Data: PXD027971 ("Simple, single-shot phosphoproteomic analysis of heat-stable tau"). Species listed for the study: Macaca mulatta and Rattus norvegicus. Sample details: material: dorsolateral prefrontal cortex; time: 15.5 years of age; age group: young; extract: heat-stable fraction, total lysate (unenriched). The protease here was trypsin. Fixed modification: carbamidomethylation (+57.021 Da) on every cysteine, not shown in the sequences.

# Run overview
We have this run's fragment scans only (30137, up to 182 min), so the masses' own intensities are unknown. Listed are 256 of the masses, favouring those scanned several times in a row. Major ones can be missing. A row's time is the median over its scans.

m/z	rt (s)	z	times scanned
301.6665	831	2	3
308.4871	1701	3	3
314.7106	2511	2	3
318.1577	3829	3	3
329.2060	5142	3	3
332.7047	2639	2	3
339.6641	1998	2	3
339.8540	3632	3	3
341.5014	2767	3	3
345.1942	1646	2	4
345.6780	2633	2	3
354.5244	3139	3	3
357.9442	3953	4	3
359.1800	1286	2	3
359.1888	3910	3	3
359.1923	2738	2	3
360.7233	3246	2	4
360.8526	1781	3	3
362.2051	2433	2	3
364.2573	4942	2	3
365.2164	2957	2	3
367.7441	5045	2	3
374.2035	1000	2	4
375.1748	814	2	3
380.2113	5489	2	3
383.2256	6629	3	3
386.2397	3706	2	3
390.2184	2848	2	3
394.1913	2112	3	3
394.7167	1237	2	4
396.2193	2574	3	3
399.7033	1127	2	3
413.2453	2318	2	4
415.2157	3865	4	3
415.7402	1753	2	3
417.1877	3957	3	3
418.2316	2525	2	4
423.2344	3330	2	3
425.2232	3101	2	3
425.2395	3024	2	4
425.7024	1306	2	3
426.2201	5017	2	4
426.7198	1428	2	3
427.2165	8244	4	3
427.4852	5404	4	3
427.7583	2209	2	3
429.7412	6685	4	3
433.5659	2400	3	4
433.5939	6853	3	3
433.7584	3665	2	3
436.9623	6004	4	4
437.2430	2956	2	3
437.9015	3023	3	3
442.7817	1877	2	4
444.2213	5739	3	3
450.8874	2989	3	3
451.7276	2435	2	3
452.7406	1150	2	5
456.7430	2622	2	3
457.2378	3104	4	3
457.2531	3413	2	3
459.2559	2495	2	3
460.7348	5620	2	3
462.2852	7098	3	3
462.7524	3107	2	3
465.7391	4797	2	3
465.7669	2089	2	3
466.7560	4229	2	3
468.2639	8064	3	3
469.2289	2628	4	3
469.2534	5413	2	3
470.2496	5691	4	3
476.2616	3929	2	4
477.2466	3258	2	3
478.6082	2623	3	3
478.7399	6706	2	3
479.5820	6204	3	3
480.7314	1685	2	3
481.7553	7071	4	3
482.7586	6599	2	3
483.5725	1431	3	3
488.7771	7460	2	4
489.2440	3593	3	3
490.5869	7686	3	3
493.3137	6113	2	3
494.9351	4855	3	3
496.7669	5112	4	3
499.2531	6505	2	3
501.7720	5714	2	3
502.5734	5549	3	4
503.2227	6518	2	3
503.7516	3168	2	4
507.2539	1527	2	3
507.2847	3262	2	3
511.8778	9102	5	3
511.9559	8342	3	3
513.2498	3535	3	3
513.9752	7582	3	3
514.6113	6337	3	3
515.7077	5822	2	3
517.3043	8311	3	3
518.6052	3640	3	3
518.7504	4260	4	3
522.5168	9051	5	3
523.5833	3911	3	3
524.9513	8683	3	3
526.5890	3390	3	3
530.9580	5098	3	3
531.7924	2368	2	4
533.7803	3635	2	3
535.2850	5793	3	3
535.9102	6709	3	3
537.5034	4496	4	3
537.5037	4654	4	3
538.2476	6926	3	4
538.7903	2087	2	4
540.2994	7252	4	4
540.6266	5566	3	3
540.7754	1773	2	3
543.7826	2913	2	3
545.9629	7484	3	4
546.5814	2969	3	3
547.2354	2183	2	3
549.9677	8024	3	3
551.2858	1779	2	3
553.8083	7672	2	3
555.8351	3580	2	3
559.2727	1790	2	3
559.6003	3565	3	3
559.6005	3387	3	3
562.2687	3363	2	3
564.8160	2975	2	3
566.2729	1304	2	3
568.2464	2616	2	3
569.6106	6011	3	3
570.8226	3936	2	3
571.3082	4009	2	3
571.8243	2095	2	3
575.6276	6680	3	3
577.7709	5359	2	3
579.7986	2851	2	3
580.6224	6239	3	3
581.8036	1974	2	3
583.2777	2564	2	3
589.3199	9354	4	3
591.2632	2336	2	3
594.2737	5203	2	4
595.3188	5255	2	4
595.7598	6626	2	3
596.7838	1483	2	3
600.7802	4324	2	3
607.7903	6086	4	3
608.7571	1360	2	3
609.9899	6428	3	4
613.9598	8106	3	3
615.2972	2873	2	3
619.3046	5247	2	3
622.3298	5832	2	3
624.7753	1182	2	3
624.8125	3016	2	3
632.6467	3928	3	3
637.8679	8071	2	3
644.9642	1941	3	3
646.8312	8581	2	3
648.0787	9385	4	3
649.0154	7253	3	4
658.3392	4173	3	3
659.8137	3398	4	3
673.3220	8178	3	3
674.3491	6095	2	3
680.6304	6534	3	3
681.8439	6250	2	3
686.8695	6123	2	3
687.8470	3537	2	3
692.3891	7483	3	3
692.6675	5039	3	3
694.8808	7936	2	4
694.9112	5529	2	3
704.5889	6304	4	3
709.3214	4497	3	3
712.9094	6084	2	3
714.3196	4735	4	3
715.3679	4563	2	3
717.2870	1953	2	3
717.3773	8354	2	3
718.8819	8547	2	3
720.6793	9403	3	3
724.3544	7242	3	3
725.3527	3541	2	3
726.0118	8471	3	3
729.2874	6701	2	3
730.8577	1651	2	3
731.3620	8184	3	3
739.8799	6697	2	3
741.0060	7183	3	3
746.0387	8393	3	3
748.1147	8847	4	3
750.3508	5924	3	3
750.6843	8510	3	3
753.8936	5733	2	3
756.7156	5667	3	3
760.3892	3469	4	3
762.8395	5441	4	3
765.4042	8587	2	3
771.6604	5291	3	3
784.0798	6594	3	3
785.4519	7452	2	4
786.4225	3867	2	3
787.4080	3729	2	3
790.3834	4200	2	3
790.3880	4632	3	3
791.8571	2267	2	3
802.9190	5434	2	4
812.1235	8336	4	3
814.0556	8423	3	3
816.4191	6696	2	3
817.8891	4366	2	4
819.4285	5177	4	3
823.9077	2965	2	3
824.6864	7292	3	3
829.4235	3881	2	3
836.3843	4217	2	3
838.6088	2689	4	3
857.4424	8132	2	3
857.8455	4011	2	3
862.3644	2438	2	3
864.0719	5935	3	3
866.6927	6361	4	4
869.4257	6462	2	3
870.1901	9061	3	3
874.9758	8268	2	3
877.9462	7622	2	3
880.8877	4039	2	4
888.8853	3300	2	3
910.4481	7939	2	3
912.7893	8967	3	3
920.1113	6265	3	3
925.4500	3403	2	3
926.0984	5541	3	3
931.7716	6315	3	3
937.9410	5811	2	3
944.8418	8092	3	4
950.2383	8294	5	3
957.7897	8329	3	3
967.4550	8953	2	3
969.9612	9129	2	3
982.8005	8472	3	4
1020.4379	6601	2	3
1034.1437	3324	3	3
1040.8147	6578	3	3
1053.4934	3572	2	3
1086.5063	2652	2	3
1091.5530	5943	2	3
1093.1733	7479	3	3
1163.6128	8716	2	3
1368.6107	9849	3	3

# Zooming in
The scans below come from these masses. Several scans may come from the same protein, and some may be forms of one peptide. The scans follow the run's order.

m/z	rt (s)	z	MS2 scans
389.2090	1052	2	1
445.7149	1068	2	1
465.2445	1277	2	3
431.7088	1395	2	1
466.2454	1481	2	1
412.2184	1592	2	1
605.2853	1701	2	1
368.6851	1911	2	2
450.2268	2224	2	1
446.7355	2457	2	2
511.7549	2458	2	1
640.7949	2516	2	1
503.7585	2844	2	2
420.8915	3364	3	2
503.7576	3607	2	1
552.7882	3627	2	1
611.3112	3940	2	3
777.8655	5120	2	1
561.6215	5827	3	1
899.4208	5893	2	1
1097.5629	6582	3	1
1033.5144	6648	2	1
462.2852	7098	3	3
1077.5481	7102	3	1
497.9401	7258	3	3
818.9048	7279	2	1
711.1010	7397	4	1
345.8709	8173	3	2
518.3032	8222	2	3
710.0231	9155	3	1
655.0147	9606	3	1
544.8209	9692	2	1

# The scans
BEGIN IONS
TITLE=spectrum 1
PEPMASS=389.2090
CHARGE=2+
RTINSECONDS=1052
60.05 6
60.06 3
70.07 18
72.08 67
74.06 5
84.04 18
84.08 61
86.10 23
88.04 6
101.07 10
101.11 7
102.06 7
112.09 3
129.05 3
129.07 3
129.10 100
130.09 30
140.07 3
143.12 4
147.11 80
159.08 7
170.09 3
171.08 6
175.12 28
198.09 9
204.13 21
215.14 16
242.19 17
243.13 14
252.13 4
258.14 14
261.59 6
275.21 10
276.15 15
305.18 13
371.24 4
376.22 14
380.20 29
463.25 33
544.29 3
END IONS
Explained peaks: 147.11 y(1) +K | 204.13 y(2) +G | 305.18 y(3) +T | 376.22 y(4) +A | 463.25 y(5) +S | 129.10 y(1)-18 | 130.09 y(1)-17 | 198.09 b(2)-18 | 101.07 a(1) | 380.20 parent-18(2+) | 159.08 internal SA | 258.14 internal VSA | 60.05 immonium S | 72.08 immonium V | 74.06 immonium T | 84.04 immonium Q-17 | 84.08 immonium K-17 | 101.11 immonium K
Putative peptide: QSVSATGK (99%)

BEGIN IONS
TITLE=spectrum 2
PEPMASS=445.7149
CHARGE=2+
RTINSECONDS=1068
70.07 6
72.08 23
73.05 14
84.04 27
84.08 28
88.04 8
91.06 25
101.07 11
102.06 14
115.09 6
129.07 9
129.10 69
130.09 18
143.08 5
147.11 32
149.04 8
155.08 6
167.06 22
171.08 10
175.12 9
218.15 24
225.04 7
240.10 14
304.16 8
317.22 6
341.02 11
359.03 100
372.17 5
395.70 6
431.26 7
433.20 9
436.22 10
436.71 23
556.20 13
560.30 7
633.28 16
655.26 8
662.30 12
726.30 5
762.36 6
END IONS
Explained peaks: 147.11 y(1) +K | 218.15 y(2) +A | 317.22 y(3) +V | 431.26 y(4) +N | 560.30 y(5) +E | 762.36 y(7) +SD | 129.10 y(1)-18 | 130.09 y(1)-17 | 556.20 b(5)-18 | 655.26 b(6)-18 | 726.30 b(7)-18 | 101.07 a(1) | 436.71 parent-18(2+) | 72.08 immonium V | 84.04 immonium E-18 | 84.08 immonium K-17 | 88.04 immonium D | 102.06 immonium E
Putative peptide: QSDENVAK (99%)

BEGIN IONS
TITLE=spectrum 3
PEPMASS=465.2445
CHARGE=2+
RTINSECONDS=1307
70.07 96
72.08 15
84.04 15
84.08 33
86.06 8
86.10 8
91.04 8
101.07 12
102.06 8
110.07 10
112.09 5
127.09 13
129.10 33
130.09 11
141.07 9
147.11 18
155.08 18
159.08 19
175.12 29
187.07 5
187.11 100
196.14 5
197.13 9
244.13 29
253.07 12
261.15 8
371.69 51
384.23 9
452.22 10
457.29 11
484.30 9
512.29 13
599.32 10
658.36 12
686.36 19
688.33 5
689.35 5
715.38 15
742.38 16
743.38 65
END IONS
Explained peaks: 187.11 y(2) +PA | 244.13 y(3) +G | 384.23 b(3) +RVQ | 512.29 b(4) +Q | 599.32 b(5) +S | 686.36 b(6) +S | 743.38 b(7) +G | 484.30 a(4) | 658.36 a(6) | 715.38 a(7) | 127.09 internal GP-28 | 155.08 internal GP | 70.07 immonium P | 72.08 immonium V | 84.04 immonium Q-17 | 101.07 immonium Q | 112.09 immonium R-17
Putative peptide: RVQQSSGPA (99%)

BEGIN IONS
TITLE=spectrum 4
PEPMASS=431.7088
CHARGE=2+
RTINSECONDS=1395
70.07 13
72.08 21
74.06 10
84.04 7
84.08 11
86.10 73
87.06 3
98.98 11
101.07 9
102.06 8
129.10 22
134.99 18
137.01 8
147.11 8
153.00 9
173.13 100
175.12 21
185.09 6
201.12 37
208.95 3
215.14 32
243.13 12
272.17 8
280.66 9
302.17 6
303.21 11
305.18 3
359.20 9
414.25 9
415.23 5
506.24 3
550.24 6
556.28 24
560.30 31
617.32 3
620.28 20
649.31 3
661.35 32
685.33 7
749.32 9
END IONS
Explained peaks: 175.12 y(1) +R | 272.17 y(2) +P | 359.20 y(3) +S | 506.24 y(4) +M[Oxidation] | 620.28 y(5) +N | 749.32 y(6) +E | 243.13 b(2) +LE | 556.28 y(5)-64 | 685.33 y(6)-64 | 215.14 a(2) | 70.07 immonium P | 84.04 immonium E-18 | 86.10 immonium L/I | 87.06 immonium N | 102.06 immonium E
Putative peptide: LENM[Oxidation]SPR (99%)
Probable co-eluting peptide: TVTPASSAK, charge 2, m/z 431.24; its peaks: 147.11 y(1) | 201.12 b(2) | 302.17 b(3) | 305.18 y(3) | 560.30 y(6) | 661.35 y(7)

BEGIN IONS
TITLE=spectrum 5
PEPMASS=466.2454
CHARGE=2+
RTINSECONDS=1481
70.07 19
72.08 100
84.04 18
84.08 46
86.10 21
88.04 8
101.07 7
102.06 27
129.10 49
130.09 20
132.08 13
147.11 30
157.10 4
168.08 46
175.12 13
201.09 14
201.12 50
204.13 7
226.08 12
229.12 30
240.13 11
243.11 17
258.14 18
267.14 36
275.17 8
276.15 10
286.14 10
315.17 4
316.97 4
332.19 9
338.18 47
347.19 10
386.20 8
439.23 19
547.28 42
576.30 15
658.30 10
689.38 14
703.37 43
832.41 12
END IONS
Explained peaks: 147.11 y(1) +K | 204.13 y(2) +G | 332.19 y(3) +Q | 547.28 y(5) +TN | 703.37 y(7) +GV | 832.41 y(8) +E | 229.12 b(2) +VE | 286.14 b(3) +G | 129.10 y(1)-18 | 130.09 y(1)-17 | 315.17 y(3)-17 | 201.12 a(2) | 258.14 a(3) | 157.10 internal GV | 243.11 internal NQ | 72.08 immonium V | 84.04 immonium E-18 | 84.08 immonium K-17 | 101.07 immonium Q | 102.06 immonium E
Putative peptide: VEGVTNQGK (99%)

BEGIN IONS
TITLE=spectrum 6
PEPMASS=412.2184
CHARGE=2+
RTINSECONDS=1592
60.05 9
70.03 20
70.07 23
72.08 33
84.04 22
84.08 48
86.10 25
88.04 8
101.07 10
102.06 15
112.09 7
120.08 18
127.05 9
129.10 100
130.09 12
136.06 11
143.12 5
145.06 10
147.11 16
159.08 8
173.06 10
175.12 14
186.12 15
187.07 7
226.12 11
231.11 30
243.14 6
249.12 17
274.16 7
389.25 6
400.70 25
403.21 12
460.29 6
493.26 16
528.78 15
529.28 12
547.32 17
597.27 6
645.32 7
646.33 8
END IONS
Explained peaks: 147.11 y(1) +K | 389.25 y(3) +NK | 460.29 y(4) +A | 547.32 y(5) +S | 274.16 y(5)(2+) | 129.10 y(1)-18 | 130.09 y(1)-17 | 102.06 a(1) | 249.12 a(2) | 403.21 parent-18(2+) | 60.05 immonium S | 84.04 immonium E-18 | 84.08 immonium K-17 | 120.08 immonium F
Putative peptide: EFSANKK (98%)

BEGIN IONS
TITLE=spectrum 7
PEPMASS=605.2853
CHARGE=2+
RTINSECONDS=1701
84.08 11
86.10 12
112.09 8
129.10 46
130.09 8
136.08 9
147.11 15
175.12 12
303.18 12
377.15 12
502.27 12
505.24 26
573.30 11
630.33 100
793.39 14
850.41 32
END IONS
Explained peaks: 175.12 y(1) +R | 303.18 y(2) +Q | 502.27 y(4) +AQ | 573.30 y(5) +A | 630.33 y(6) +G | 793.39 y(7) +Y | 850.41 y(8) +G | 112.09 immonium R-17 | 136.08 immonium Y
Putative peptide: GTSNGYGAAQQR (99%)

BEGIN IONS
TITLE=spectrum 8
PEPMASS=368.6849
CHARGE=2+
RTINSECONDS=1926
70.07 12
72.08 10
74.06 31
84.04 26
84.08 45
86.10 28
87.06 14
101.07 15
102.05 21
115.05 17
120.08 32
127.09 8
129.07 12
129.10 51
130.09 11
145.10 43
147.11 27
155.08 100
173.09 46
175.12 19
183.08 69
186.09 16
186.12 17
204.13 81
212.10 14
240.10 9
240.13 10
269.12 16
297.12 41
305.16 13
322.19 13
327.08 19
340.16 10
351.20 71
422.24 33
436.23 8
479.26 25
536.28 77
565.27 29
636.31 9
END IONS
Explained peaks: 147.11 y(1) +K | 204.13 y(2) +G | 351.20 y(3) +F | 422.24 y(4) +A | 479.26 y(5) +G | 240.13 y(5)(2+) | 536.28 y(6) +G | 129.10 y(1)-18 | 130.09 y(1)-17 | 186.12 y(2)-18 | 183.08 b(2)-18 | 240.10 b(3)-18 | 297.12 b(4)-18 | 102.05 a(1) | 173.09 a(2) | 87.06 internal GG-28 | 101.07 internal AG-28 | 115.05 internal GG | 129.07 internal AG | 186.09 internal AGG | 84.04 immonium E-18 | 84.08 immonium K-17 | 120.08 immonium F
Putative peptide: EAGGAFGK (99%)

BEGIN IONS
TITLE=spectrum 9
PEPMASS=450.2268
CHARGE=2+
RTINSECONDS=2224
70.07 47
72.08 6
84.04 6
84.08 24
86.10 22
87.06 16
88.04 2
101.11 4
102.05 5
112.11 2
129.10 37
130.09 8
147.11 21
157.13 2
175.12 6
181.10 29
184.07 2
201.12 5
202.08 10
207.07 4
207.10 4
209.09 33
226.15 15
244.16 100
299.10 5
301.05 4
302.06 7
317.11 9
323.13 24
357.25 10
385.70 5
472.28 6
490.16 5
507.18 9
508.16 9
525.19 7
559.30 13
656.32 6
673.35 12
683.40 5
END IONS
Explained peaks: 147.11 y(1) +K | 244.16 y(2) +P | 357.25 y(3) +I | 472.28 y(4) +D | 559.30 y(5) +S | 673.35 y(6) +N | 385.70 y(7)(2+) +P | 129.10 y(1)-18 | 130.09 y(1)-17 | 226.15 y(2)-18 | 656.32 y(6)-17 | 209.09 b(2)-18 | 323.13 b(3)-18 | 525.19 b(5)-18 | 102.05 a(1) | 184.07 internal NS-18 | 202.08 internal NS | 299.10 internal NSD-18 | 317.11 internal NSD | 70.07 immonium P | 84.04 immonium E-18 | 84.08 immonium K-17 | 86.10 immonium L/I | 87.06 immonium N | 88.04 immonium D | 101.11 immonium K
Putative peptide: EPNSDIPK (99%)

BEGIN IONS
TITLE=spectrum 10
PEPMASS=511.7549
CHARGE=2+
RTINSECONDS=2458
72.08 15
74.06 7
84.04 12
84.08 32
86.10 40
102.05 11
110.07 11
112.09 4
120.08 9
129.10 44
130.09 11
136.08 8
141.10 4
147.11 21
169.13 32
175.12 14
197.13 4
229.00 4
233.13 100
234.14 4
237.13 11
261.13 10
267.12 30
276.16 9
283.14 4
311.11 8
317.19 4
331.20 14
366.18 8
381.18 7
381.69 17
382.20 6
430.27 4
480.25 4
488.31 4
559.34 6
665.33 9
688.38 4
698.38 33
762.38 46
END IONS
Explained peaks: 147.11 y(1) +K | 381.18 y(3) +M[Oxidation]S | 480.25 y(4) +V | 665.33 y(6) +GQ | 762.38 y(7) +P | 381.69 y(7)(2+) | 261.13 b(2) +M[Oxidation]L | 129.10 y(1)-18 | 130.09 y(1)-17 | 698.38 y(7)-64 | 197.13 b(2)-64 | 233.13 a(2) | 283.14 internal PGQ | 72.08 immonium V | 84.04 immonium Q-17 | 84.08 immonium K-17 | 86.10 immonium L/I
Putative peptide: M[Oxidation]LPGQVM[Oxidation]SK (98%)

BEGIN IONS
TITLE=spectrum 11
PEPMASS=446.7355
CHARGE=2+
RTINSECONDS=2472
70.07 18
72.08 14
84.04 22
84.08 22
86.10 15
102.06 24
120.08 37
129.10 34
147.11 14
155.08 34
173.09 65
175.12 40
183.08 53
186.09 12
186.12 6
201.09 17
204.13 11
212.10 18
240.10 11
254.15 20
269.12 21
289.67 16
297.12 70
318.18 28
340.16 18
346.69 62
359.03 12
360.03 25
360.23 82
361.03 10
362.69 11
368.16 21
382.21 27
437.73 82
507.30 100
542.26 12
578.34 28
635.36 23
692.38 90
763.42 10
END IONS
Relative to scan 8, this peptide measures about 156.10 Da heavier. Shifted by that mass, divided by the ion's charge: scan 8's y(2) to 360.23 (y(3) here), y(3) to 507.30 (y(4) here), y(4) to 578.34 (y(5) here), y(5) to 635.36 (y(6) here), y(5)(2+) to 318.18 (y(6)(2+) here).
Explained peaks: 175.12 y(1) +R | 360.23 y(3) +GK | 507.30 y(4) +F | 254.15 y(4)(2+) | 578.34 y(5) +A | 289.67 y(5)(2+) | 635.36 y(6) +G | 318.18 y(6)(2+) | 692.38 y(7) +G | 346.69 y(7)(2+) | 763.42 y(8) +A | 382.21 y(8)(2+) | 201.09 b(2) +EA | 183.08 b(2)-18 | 240.10 b(3)-18 | 297.12 b(4)-18 | 368.16 b(5)-18 | 102.06 a(1) | 173.09 a(2) | 437.73 parent-18(2+) | 186.09 internal AGG | 186.12 internal GK | 84.04 immonium E-18 | 84.08 immonium K-17 | 120.08 immonium F
Putative peptide: EAGGAFGKR (99%)

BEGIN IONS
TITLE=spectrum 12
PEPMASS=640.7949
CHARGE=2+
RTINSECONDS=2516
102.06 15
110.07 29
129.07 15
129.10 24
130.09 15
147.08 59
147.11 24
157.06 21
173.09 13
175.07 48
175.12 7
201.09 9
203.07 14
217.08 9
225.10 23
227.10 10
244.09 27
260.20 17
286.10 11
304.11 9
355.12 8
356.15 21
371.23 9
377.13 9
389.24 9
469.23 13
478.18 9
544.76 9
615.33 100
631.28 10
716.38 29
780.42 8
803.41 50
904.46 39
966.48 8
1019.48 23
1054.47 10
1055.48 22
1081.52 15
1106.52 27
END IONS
Explained peaks: 147.11 y(1) +K | 260.20 y(2) +L | 389.24 y(3) +E | 615.33 y(5) +PE | 716.38 y(6) +T | 803.41 y(7) +S | 904.46 y(8) +T | 1019.48 y(9) +D | 1106.52 y(10) +S | 175.07 b(2) +SS | 377.13 b(4) +SD | 478.18 b(5) +T | 129.10 y(1)-18 | 130.09 y(1)-17 | 371.23 y(3)-18 | 544.76 y(10)-18(2+) | 157.06 b(2)-18 | 244.09 b(3)-18 | 147.08 a(2) | 203.07 internal SD | 217.08 internal DT | 227.10 internal PE | 286.10 internal SDT-18 | 304.11 internal SDT | 356.15 internal PEE | 469.23 internal PEEL | 102.06 immonium E
Putative peptide: SSSDTSTPEELK (99%)

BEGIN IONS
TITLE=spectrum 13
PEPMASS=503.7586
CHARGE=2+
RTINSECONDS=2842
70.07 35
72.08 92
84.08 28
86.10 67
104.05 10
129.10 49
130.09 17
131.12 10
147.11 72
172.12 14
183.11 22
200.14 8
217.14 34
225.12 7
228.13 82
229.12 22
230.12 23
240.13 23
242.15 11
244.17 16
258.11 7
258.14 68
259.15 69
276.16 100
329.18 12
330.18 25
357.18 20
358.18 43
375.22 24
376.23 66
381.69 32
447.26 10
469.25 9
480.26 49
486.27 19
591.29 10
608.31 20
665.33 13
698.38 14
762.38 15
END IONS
Relative to scan 10, this peptide measures about 15.99 Da lighter. Shared peaks include that scan's y(1), y(6), y(7) and y(7)(2+).
Explained peaks: 147.11 y(1) +K | 608.31 y(5) | 665.33 y(6) +G | 762.38 y(7) +P | 381.69 y(7)(2+) | 129.10 y(1)-18 | 130.09 y(1)-17 | 698.38 y(7)-64 | 217.14 a(2) | 70.07 immonium P | 72.08 immonium V | 84.08 immonium K-17 | 86.10 immonium L/I | 104.05 immonium M
Putative peptide: MLPGQVM[Oxidation]SK (99%)

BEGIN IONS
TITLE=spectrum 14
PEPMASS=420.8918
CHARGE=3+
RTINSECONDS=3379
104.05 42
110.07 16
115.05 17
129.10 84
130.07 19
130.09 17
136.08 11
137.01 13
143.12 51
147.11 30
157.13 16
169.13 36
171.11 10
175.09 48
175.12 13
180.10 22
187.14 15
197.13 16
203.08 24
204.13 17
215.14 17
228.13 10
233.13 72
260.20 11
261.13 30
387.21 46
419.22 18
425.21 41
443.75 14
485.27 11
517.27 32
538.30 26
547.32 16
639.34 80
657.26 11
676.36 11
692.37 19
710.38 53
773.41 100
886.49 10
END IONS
Explained peaks: 147.11 y(1) +K | 204.13 y(2) +G | 419.22 y(4) +SQ | 547.32 y(5) +K | 676.36 y(6) +E | 773.41 y(7) +P | 387.21 y(7)(2+) | 886.49 y(8) +L | 443.75 y(8)(2+) | 517.27 y(9)(2+) +M[Oxidation] | 115.05 b(2) +GG | 228.13 b(3) +I | 129.10 y(1)-18 | 130.09 y(1)-17 | 485.27 y(9)-64(2+) | 104.05 immonium M
Putative peptide: GGIM[Oxidation]LPEKSQGK (99%)
Probable co-eluting peptide: MATLYSR, charge 2, m/z 421.22; its peaks: 175.12 y(1) | 203.08 b(2) | 425.21 y(3) | 538.30 y(4) | 639.34 y(5) | 710.38 y(6)

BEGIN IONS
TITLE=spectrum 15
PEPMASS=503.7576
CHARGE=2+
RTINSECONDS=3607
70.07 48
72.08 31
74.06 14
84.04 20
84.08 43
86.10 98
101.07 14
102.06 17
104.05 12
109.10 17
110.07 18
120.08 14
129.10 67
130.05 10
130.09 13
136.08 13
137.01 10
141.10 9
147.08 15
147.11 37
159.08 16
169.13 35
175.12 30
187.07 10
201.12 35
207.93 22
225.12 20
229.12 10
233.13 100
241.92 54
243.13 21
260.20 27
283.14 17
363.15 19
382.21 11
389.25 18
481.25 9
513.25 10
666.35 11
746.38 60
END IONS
Explained peaks: 147.11 y(1) +K | 746.38 y(7) | 129.10 y(1)-18 | 130.09 y(1)-17 | 233.13 a(2) | 283.14 internal PGQ | 382.21 internal PGQV | 513.25 internal PGQVM | 70.07 immonium P | 72.08 immonium V | 84.04 immonium Q-17 | 84.08 immonium K-17 | 86.10 immonium L/I | 101.07 immonium Q | 104.05 immonium M
Putative peptide: M[Oxidation]LPGQVMSK (90%)

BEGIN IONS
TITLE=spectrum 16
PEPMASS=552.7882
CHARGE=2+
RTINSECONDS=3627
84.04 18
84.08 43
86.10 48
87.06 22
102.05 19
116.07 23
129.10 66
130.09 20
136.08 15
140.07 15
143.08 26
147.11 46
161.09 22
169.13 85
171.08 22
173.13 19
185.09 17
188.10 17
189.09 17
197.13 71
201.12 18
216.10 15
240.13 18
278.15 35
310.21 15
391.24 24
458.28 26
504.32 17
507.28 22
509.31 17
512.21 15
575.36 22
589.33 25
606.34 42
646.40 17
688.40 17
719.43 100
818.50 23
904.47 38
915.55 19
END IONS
Explained peaks: 147.11 y(1) +K | 278.15 y(2) +M | 391.24 y(3) +I | 504.32 y(4) +I | 575.36 y(5) +A | 646.40 y(6) +A | 129.10 y(1)-18 | 130.09 y(1)-17 | 512.21 b(5)-18 | 102.05 a(1) | 84.04 immonium E-18 | 84.08 immonium K-17 | 86.10 immonium L/I | 87.06 immonium N
Putative peptide: ETNNAAIIMK (99%)

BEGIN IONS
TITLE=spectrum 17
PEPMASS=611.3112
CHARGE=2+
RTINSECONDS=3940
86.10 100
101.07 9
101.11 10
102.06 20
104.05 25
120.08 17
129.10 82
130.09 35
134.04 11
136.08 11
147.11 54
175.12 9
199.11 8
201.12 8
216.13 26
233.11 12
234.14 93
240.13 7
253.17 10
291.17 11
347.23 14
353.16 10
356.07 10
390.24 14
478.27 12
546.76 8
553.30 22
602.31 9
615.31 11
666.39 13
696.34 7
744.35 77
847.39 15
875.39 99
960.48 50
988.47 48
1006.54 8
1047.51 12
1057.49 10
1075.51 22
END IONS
Explained peaks: 147.11 y(1) +K | 234.14 y(2) +S | 347.23 y(3) +L | 478.27 y(4) +M | 615.31 b(5) | 744.35 b(6) +E | 875.39 b(7) +M | 988.47 b(8) +L | 1075.51 b(9) +S | 129.10 y(1)-18 | 130.09 y(1)-17 | 216.13 y(2)-18 | 253.17 b(2)-17 | 1057.49 b(9)-18 | 847.39 a(7) | 960.48 a(8) | 1047.51 a(9) | 602.31 parent-18(2+) | 201.12 internal LS | 86.10 immonium L/I | 101.11 immonium K | 102.06 immonium E | 104.05 immonium M
Putative peptide: LRDTEEMLSK (99%)

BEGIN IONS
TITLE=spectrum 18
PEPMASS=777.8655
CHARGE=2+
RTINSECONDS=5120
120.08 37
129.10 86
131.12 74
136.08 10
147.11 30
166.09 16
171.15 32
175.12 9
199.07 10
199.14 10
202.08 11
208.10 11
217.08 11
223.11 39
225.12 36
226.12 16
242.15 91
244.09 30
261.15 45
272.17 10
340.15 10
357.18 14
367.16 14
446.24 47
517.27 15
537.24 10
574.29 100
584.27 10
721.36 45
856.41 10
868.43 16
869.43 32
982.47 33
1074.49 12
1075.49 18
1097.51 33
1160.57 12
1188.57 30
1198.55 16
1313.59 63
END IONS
Explained peaks: 147.11 y(1) +K | 261.15 y(2) +N | 446.24 y(4) +GQ | 517.27 y(5) +A | 574.29 y(6) +G | 721.36 y(7) +F | 868.43 y(8) +F | 982.47 y(9) +N | 1097.51 y(10) +N[Deamidated] | 1198.55 y(11) +T | 1313.59 y(12) +D | 242.15 b(2) +LQ | 357.18 b(3) +D | 129.10 y(1)-18 | 225.12 b(2)-17 | 340.15 b(3)-17 | 199.07 internal DT-18 | 217.08 internal DT | 244.09 internal QD | 120.08 immonium F
Putative peptide: LQDTN[Deamidated]NFFGAGQNK (98%)

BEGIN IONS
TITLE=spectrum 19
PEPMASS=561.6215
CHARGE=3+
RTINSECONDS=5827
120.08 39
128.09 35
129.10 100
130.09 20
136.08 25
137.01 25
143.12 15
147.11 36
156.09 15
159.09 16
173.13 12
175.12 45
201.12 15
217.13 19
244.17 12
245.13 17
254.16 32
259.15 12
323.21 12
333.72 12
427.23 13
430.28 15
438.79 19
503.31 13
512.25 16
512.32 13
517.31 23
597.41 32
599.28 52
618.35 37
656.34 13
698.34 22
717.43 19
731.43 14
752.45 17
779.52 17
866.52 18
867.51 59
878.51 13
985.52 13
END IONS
Explained peaks: no assignments
Putative peptide: not identified

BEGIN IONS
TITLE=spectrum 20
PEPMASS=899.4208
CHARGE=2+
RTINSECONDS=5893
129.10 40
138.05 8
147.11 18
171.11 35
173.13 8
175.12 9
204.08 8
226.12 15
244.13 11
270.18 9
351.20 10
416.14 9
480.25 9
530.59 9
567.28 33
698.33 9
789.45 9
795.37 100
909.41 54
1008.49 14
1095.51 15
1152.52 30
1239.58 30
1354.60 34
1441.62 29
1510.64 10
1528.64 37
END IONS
Explained peaks: 147.11 y(1) +K | 351.20 y(3) +GF | 480.25 y(4) +E | 567.28 y(5) +S | 698.33 y(6) +M | 795.37 y(7) +P | 909.41 y(8) +N | 1008.49 y(9) +V | 1095.51 y(10) +S | 1152.52 y(11) +G | 1239.58 y(12) +S | 1354.60 y(13) +D | 1441.62 y(14) +S | 1528.64 y(15) +S | 171.11 b(2) +IG | 270.18 b(3) +V | 129.10 y(1)-18 | 1510.64 y(15)-18 | 226.12 internal GVS-18 | 244.13 internal GVS
Putative peptide: IGVSSDSGSVNPMSEGFK (99%)

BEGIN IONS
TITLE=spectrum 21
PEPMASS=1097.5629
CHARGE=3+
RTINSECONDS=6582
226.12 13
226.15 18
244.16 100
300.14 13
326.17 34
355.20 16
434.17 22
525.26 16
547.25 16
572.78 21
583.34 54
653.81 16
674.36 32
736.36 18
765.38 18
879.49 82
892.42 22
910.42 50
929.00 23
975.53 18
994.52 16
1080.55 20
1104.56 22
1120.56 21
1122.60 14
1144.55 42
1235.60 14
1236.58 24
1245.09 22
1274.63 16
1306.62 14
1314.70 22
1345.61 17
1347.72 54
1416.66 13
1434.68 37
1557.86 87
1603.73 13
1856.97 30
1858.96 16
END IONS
Explained peaks: 244.16 y(2) +PK | 583.34 y(5) +PLE | 879.49 y(8) +PAQ | 994.52 y(9) +D | 1122.60 y(10) +K | 1347.72 y(12) +PQ | 674.36 y(12)(2+) | 1557.86 y(14) +PL | 1856.97 y(17) +PAM | 929.00 y(17)(2+) | 736.36 b(8) | 910.42 b(10) +SS | 1120.56 b(12) +PI | 1306.62 b(14) +DA | 1434.68 b(15) +Q | 226.15 y(2)-18 | 355.20 y(3)-18 | 892.42 b(10)-18 | 1416.66 b(15)-18 | 226.12 internal QP | 300.14 internal PAM | 326.17 internal PID | 525.26 internal PIDAQ
Putative peptide: TPGPPSAQSSPIDAQPAMPLPQKDPAQPLEPK (85%); or PTGPPSAQSSPIDAQPAMPLPQKDPAQPLEPK (5%)

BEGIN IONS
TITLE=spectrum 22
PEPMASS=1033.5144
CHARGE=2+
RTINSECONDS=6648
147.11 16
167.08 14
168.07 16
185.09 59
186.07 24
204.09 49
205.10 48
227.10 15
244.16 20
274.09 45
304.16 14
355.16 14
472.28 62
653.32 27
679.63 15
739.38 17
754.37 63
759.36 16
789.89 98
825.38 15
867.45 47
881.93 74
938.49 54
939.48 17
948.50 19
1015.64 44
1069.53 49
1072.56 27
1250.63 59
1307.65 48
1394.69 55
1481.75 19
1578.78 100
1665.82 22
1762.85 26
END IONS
Explained peaks: 147.11 y(1) +K | 653.32 y(6) | 754.37 y(7) +T | 867.45 y(8) +L | 938.49 y(9) +A | 1250.63 y(12) +PSQ | 1307.65 y(13) +G | 1394.69 y(14) +S | 1578.78 y(16) +PS | 789.89 y(16)(2+) | 1665.82 y(17) +S | 1762.85 y(18) +P | 881.93 y(18)(2+) | 205.10 b(2) +FG | 304.16 b(3) +V | 759.36 b(8) | 167.08 internal PS-18 | 185.09 internal PS
Putative peptide: FGVPSPSSGPSQALTSTGNFK (99%)

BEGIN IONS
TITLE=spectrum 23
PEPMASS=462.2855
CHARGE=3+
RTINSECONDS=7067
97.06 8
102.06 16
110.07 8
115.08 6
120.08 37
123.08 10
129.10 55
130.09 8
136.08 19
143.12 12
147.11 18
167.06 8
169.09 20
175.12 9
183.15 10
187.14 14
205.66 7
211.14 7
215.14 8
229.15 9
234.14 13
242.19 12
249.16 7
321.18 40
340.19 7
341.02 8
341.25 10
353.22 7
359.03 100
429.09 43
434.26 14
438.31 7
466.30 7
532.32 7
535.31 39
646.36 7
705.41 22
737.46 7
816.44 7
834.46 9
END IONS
Explained peaks: 147.11 y(1) +K | 234.14 y(2) +S | 321.18 y(3) +S | 434.26 y(4) +I | 535.31 y(5) +T | 705.41 y(7) +GL | 834.46 y(8) +E | 242.19 b(2) +LK | 341.25 b(3) +V | 438.31 b(4) +P | 737.46 b(7) +LEG | 129.10 y(1)-18 | 130.09 y(1)-17 | 816.44 y(8)-18 | 211.14 b(4)-17(2+) | 340.19 internal PLE | 102.06 immonium E
Putative peptide: LKVPLEGLTISSK (99%)

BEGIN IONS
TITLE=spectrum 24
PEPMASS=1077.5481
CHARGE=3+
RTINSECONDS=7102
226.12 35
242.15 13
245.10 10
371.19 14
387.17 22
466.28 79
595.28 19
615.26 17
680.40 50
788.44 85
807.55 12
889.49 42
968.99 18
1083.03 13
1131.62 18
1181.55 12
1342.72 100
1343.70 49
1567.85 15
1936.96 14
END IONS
Explained peaks: 466.28 y(4) | 788.44 y(7) +PPQ | 889.49 y(8) +T | 1131.62 y(10) +LE | 1342.72 y(12) +PN | 1567.85 y(14) +PQ | 1936.96 y(18) | 968.99 y(18)(2+) | 1083.03 y(20)(2+) +PM | 242.15 b(2) +LQ | 371.19 b(3) +E | 680.40 b(6) +PLV | 226.12 internal PQ | 245.10 internal PM[Oxidation] | 387.17 internal PM[Oxidation]AA | 595.28 internal PQSGPQ
Putative peptide: LQEPLVPM[Oxidation]AAPMPQSGPQPNLETPPQPPPR (75%); or LQEPLVPMAAPM[Oxidation]PQSGPQPNLETPPQPPPR (15%)

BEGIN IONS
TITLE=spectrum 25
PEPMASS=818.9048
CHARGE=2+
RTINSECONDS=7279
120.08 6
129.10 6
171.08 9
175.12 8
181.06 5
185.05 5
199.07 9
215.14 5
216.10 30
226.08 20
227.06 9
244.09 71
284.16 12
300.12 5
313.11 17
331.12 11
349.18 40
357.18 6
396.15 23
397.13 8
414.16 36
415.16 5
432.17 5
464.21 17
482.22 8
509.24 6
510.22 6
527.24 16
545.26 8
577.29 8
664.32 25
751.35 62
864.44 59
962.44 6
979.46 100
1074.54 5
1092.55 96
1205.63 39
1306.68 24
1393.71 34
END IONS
Explained peaks: 175.12 y(1) +R | 349.18 y(3) +SS | 464.21 y(4) +D | 577.29 y(5) +I | 664.32 y(6) +S | 751.35 y(7) +S | 864.44 y(8) +L | 979.46 y(9) +D | 1092.55 y(10) +L | 1205.63 y(11) +L | 1306.68 y(12) +T | 1393.71 y(13) +S | 244.09 b(2) +NE | 331.12 b(3) +S | 432.17 b(4) +T | 545.26 b(5) +L | 962.44 y(9)-17 | 1074.54 y(10)-18 | 226.08 b(2)-18 | 227.06 b(2)-17 | 313.11 b(3)-18 | 414.16 b(4)-18 | 527.24 b(5)-18 | 216.10 a(2) | 215.14 internal TL
Putative peptide: NESTLLDLSSIDSSR (99%)

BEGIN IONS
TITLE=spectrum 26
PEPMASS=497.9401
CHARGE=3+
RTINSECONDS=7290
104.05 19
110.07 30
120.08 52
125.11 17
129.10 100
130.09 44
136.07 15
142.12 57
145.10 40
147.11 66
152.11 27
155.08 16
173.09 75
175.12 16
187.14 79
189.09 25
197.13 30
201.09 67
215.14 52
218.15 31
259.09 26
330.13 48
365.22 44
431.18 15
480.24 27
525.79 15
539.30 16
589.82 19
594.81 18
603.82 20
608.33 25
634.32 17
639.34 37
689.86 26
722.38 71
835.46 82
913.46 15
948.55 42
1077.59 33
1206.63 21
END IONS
Explained peaks: 147.11 y(1) +K | 218.15 y(2) +A | 365.22 y(3) +F | 480.24 y(4) +D | 608.33 y(5) +K | 722.38 y(6) +N | 835.46 y(7) +L | 948.55 y(8) +L | 1077.59 y(9) +E | 539.30 y(9)(2+) | 1206.63 y(10) +E | 603.82 y(10)(2+) | 639.34 y(11)(2+) +A | 689.86 y(12)(2+) +T | 215.14 b(2) +LT | 129.10 y(1)-18 | 130.09 y(1)-17 | 594.81 y(10)-18(2+) | 197.13 b(2)-18 | 187.14 a(2) | 145.10 internal TA-28 | 155.08 internal TA-18 | 173.09 internal TA | 201.09 internal AE | 259.09 internal EE | 330.13 internal AEE | 431.18 internal TAEE | 120.08 immonium F
Putative peptide: LTAEELLNKDFAK (99%)

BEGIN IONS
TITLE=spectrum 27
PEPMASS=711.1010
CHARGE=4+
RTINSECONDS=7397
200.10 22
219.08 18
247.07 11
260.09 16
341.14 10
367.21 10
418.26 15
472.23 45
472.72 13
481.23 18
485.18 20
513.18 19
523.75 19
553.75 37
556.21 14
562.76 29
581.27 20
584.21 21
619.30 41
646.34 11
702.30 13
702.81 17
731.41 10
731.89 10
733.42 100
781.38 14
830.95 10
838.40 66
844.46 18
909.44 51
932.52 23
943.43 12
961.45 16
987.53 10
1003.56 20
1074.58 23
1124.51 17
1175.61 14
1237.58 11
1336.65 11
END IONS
Explained peaks: 418.26 y(4) | 733.42 y(7) +PAF | 367.21 y(7)(2+) | 932.52 y(9) +AQ | 1003.56 y(10) +A | 1074.58 y(11) +A | 961.45 b(10) | 481.23 b(10)(2+) | 1124.51 b(11) +Y | 562.76 b(11)(2+) | 1237.58 b(12) +L | 619.30 b(12)(2+) | 1336.65 b(13) +V | 844.46 y(8)-17 | 943.43 b(10)-18 | 472.23 b(10)-18(2+) | 553.75 b(11)-18(2+) | 200.10 internal AQ | 260.09 internal SGD
Putative peptide: HVVHASGDASYLVGDSGDAAAQPAFTGIK (40%); or something unlisted (60%)

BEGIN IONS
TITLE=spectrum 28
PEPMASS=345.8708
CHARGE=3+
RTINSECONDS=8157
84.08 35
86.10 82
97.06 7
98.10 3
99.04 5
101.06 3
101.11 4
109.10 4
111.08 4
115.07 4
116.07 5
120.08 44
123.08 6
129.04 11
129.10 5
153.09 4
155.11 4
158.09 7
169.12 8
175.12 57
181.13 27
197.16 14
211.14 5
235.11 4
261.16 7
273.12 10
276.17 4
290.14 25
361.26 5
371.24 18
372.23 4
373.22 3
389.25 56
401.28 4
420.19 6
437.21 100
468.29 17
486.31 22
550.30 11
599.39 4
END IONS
Explained peaks: 175.12 y(1) +R | 290.14 y(2) +D | 437.21 y(3) +F | 550.30 y(4) +L | 276.17 b(2) +KF | 389.25 b(3) +L | 486.31 b(4) +P | 599.39 b(5) +L | 158.09 y(1)-17 | 273.12 y(2)-17 | 420.19 y(3)-17 | 371.24 b(3)-18 | 372.23 b(3)-17 | 468.29 b(4)-18 | 101.11 a(1) | 361.26 a(3) | 211.14 internal LP | 261.16 internal FL | 84.08 immonium K-17 | 86.10 immonium L/I | 120.08 immonium F
Putative peptide: KFLPLFDR (99%)

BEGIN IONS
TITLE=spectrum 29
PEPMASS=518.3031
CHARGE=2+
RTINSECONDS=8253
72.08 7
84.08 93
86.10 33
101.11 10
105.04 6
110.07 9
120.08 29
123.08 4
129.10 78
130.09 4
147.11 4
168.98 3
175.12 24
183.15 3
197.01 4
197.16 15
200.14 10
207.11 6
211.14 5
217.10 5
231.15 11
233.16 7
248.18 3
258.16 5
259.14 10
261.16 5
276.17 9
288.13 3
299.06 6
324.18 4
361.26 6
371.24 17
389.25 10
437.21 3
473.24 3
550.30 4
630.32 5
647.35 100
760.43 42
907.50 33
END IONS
Same neutral mass as scan 28, in a different charge state, but 2 min later. Recurring here: that scan's b(2), b(3), y(1), y(3) and y(4).
Explained peaks: 175.12 y(1) +R | 437.21 y(3) +FD | 550.30 y(4) +L | 647.35 y(5) +P | 324.18 y(5)(2+) | 760.43 y(6) +L | 907.50 y(7) +F | 276.17 b(2) +KF | 389.25 b(3) +L | 630.32 y(5)-17 | 258.16 b(2)-18 | 259.14 b(2)-17 | 371.24 b(3)-18 | 101.11 a(1) | 248.18 a(2) | 361.26 a(3) | 183.15 internal LP-28 | 211.14 internal LP | 233.16 internal FL-28 | 261.16 internal FL | 473.24 internal PLFD | 84.08 immonium K-17 | 86.10 immonium L/I | 120.08 immonium F
Putative peptide: KFLPLFDR (99%)

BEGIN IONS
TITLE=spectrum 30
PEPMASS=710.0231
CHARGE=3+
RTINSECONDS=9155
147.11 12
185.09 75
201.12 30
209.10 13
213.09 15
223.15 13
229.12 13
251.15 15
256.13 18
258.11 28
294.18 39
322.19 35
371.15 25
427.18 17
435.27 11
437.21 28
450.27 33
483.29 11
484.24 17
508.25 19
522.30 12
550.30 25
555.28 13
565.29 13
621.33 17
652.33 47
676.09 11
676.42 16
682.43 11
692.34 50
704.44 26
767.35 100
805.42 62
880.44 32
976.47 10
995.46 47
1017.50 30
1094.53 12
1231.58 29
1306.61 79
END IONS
Explained peaks: no assignments
Putative peptide: not identified

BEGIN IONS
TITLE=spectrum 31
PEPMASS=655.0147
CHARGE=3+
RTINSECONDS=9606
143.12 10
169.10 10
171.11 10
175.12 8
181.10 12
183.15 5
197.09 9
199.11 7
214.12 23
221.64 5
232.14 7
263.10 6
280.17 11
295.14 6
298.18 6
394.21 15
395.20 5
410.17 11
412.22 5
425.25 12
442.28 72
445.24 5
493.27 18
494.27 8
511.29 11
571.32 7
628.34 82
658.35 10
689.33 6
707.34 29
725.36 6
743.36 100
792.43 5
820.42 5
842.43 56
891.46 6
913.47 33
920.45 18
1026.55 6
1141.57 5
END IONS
Explained peaks: no assignments
Putative peptide: not identified

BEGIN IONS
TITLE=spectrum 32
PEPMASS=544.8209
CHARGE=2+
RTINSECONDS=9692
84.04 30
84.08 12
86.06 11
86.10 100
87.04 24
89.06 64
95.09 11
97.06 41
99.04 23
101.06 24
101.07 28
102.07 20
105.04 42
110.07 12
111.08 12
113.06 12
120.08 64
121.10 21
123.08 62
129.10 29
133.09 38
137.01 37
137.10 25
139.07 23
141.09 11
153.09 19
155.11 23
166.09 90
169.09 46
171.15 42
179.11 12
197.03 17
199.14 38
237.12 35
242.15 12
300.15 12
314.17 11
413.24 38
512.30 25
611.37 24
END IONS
Explained peaks: no assignments
Putative peptide: unknown

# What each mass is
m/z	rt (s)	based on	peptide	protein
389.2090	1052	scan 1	QSVSATGK	C1H1orf146
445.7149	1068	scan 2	QSDENVAK	C1H1orf146
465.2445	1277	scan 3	RVQQSSGPA	Timm10
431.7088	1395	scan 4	LENM[Oxidation]SPR	C1H1orf146
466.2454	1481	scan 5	VEGVTNQGK	RRBP1
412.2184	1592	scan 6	EFSANKK	C1H1orf146
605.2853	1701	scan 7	GTSNGYGAAQQR	C1H1orf146
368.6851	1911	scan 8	EAGGAFGK	ATP5IF1
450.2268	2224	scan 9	EPNSDIPK	C1H1orf146
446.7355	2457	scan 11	EAGGAFGKR	ATP5IF1
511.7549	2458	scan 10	M[Oxidation]LPGQVM[Oxidation]SK	C1H1orf146
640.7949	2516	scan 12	SSSDTSTPEELK	C1H1orf146
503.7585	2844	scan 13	MLPGQVM[Oxidation]SK	C1H1orf146
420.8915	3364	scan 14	GGIM[Oxidation]LPEKSQGK	10 kDa heat shock protein, mitochondrial (A0A8J8Y758)
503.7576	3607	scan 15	M[Oxidation]LPGQVMSK	C1H1orf146
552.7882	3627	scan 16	ETNNAAIIMK	GMFB
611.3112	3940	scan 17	LRDTEEMLSK	CHMP4B
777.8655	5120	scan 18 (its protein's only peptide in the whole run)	LQDTN[Deamidated]NFFGAGQNK	CAMK2N1 (rests on one peptide)
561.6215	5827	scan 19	not assigned	-
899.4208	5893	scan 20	IGVSSDSGSVNPMSEGFK	NUP153
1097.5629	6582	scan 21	TPGPPSAQSSPIDAQPAMPLPQKDPAQPLEPK	SYNJ1
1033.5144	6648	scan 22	FGVPSPSSGPSQALTSTGNFK	NUP153
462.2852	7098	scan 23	LKVPLEGLTISSK	C1H1orf146
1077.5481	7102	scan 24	LQEPLVPM[Oxidation]AAPMPQSGPQPNLETPPQPPPR (site uncertain)	SYNJ1
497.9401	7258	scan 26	LTAEELLNKDFAK	AP2-associated protein kinase 1 (A0A8J8YR89)
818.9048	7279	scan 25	NESTLLDLSSIDSSR	C1H1orf146
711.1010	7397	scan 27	HVVHASGDASYLVGDSGDAAAQPAFTGIK (only a guess)	-
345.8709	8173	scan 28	KFLPLFDR	10 kDa heat shock protein, mitochondrial (A0A8J8Y758)
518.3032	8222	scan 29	KFLPLFDR	10 kDa heat shock protein, mitochondrial (A0A8J8Y758)
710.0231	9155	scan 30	not assigned	-
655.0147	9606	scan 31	not assigned	-
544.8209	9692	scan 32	not assigned	-

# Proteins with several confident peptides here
- Scans 1, 2, 4, 6, 7, 9, 10, 12, 13, 15, 23 and 25: 10 peptides of BTB/POZ domain-containing protein 8 (C1H1orf146, A0A5F8A6B3). These scans cover residues 820-826, 1008-1019, 1049-1056, 1112-1120, 1337-1349, 1471-1482, 1598-1604, 1681-1695, 1699-1706 and 1763-1770 of its 1964 residues.
- Scans 8 and 11: 2 peptides of ATPase inhibitor, mitochondrial (ATP5IF1, F6ZXX7). These scans cover residues 42-50 of its 106 residues.
- Scans 14, 28 and 29: 2 peptides of 10 kDa heat shock protein, mitochondrial (EGK_03243, A0A8J8Y758). These scans cover residues 8-15 and 29-40 of its 102 residues.
- Scans 20 and 22: 2 peptides of Nuclear pore complex protein Nup153 (NUP153, F6V9A5). These scans cover residues 905-925 and 934-951 of its 1474 residues.
- Scans 21 and 24: 2 peptides of Synaptojanin-1 (SYNJ1, A0A5F7ZPS5). These scans cover residues 1075-1106 and 1260-1289 of its 1311 residues.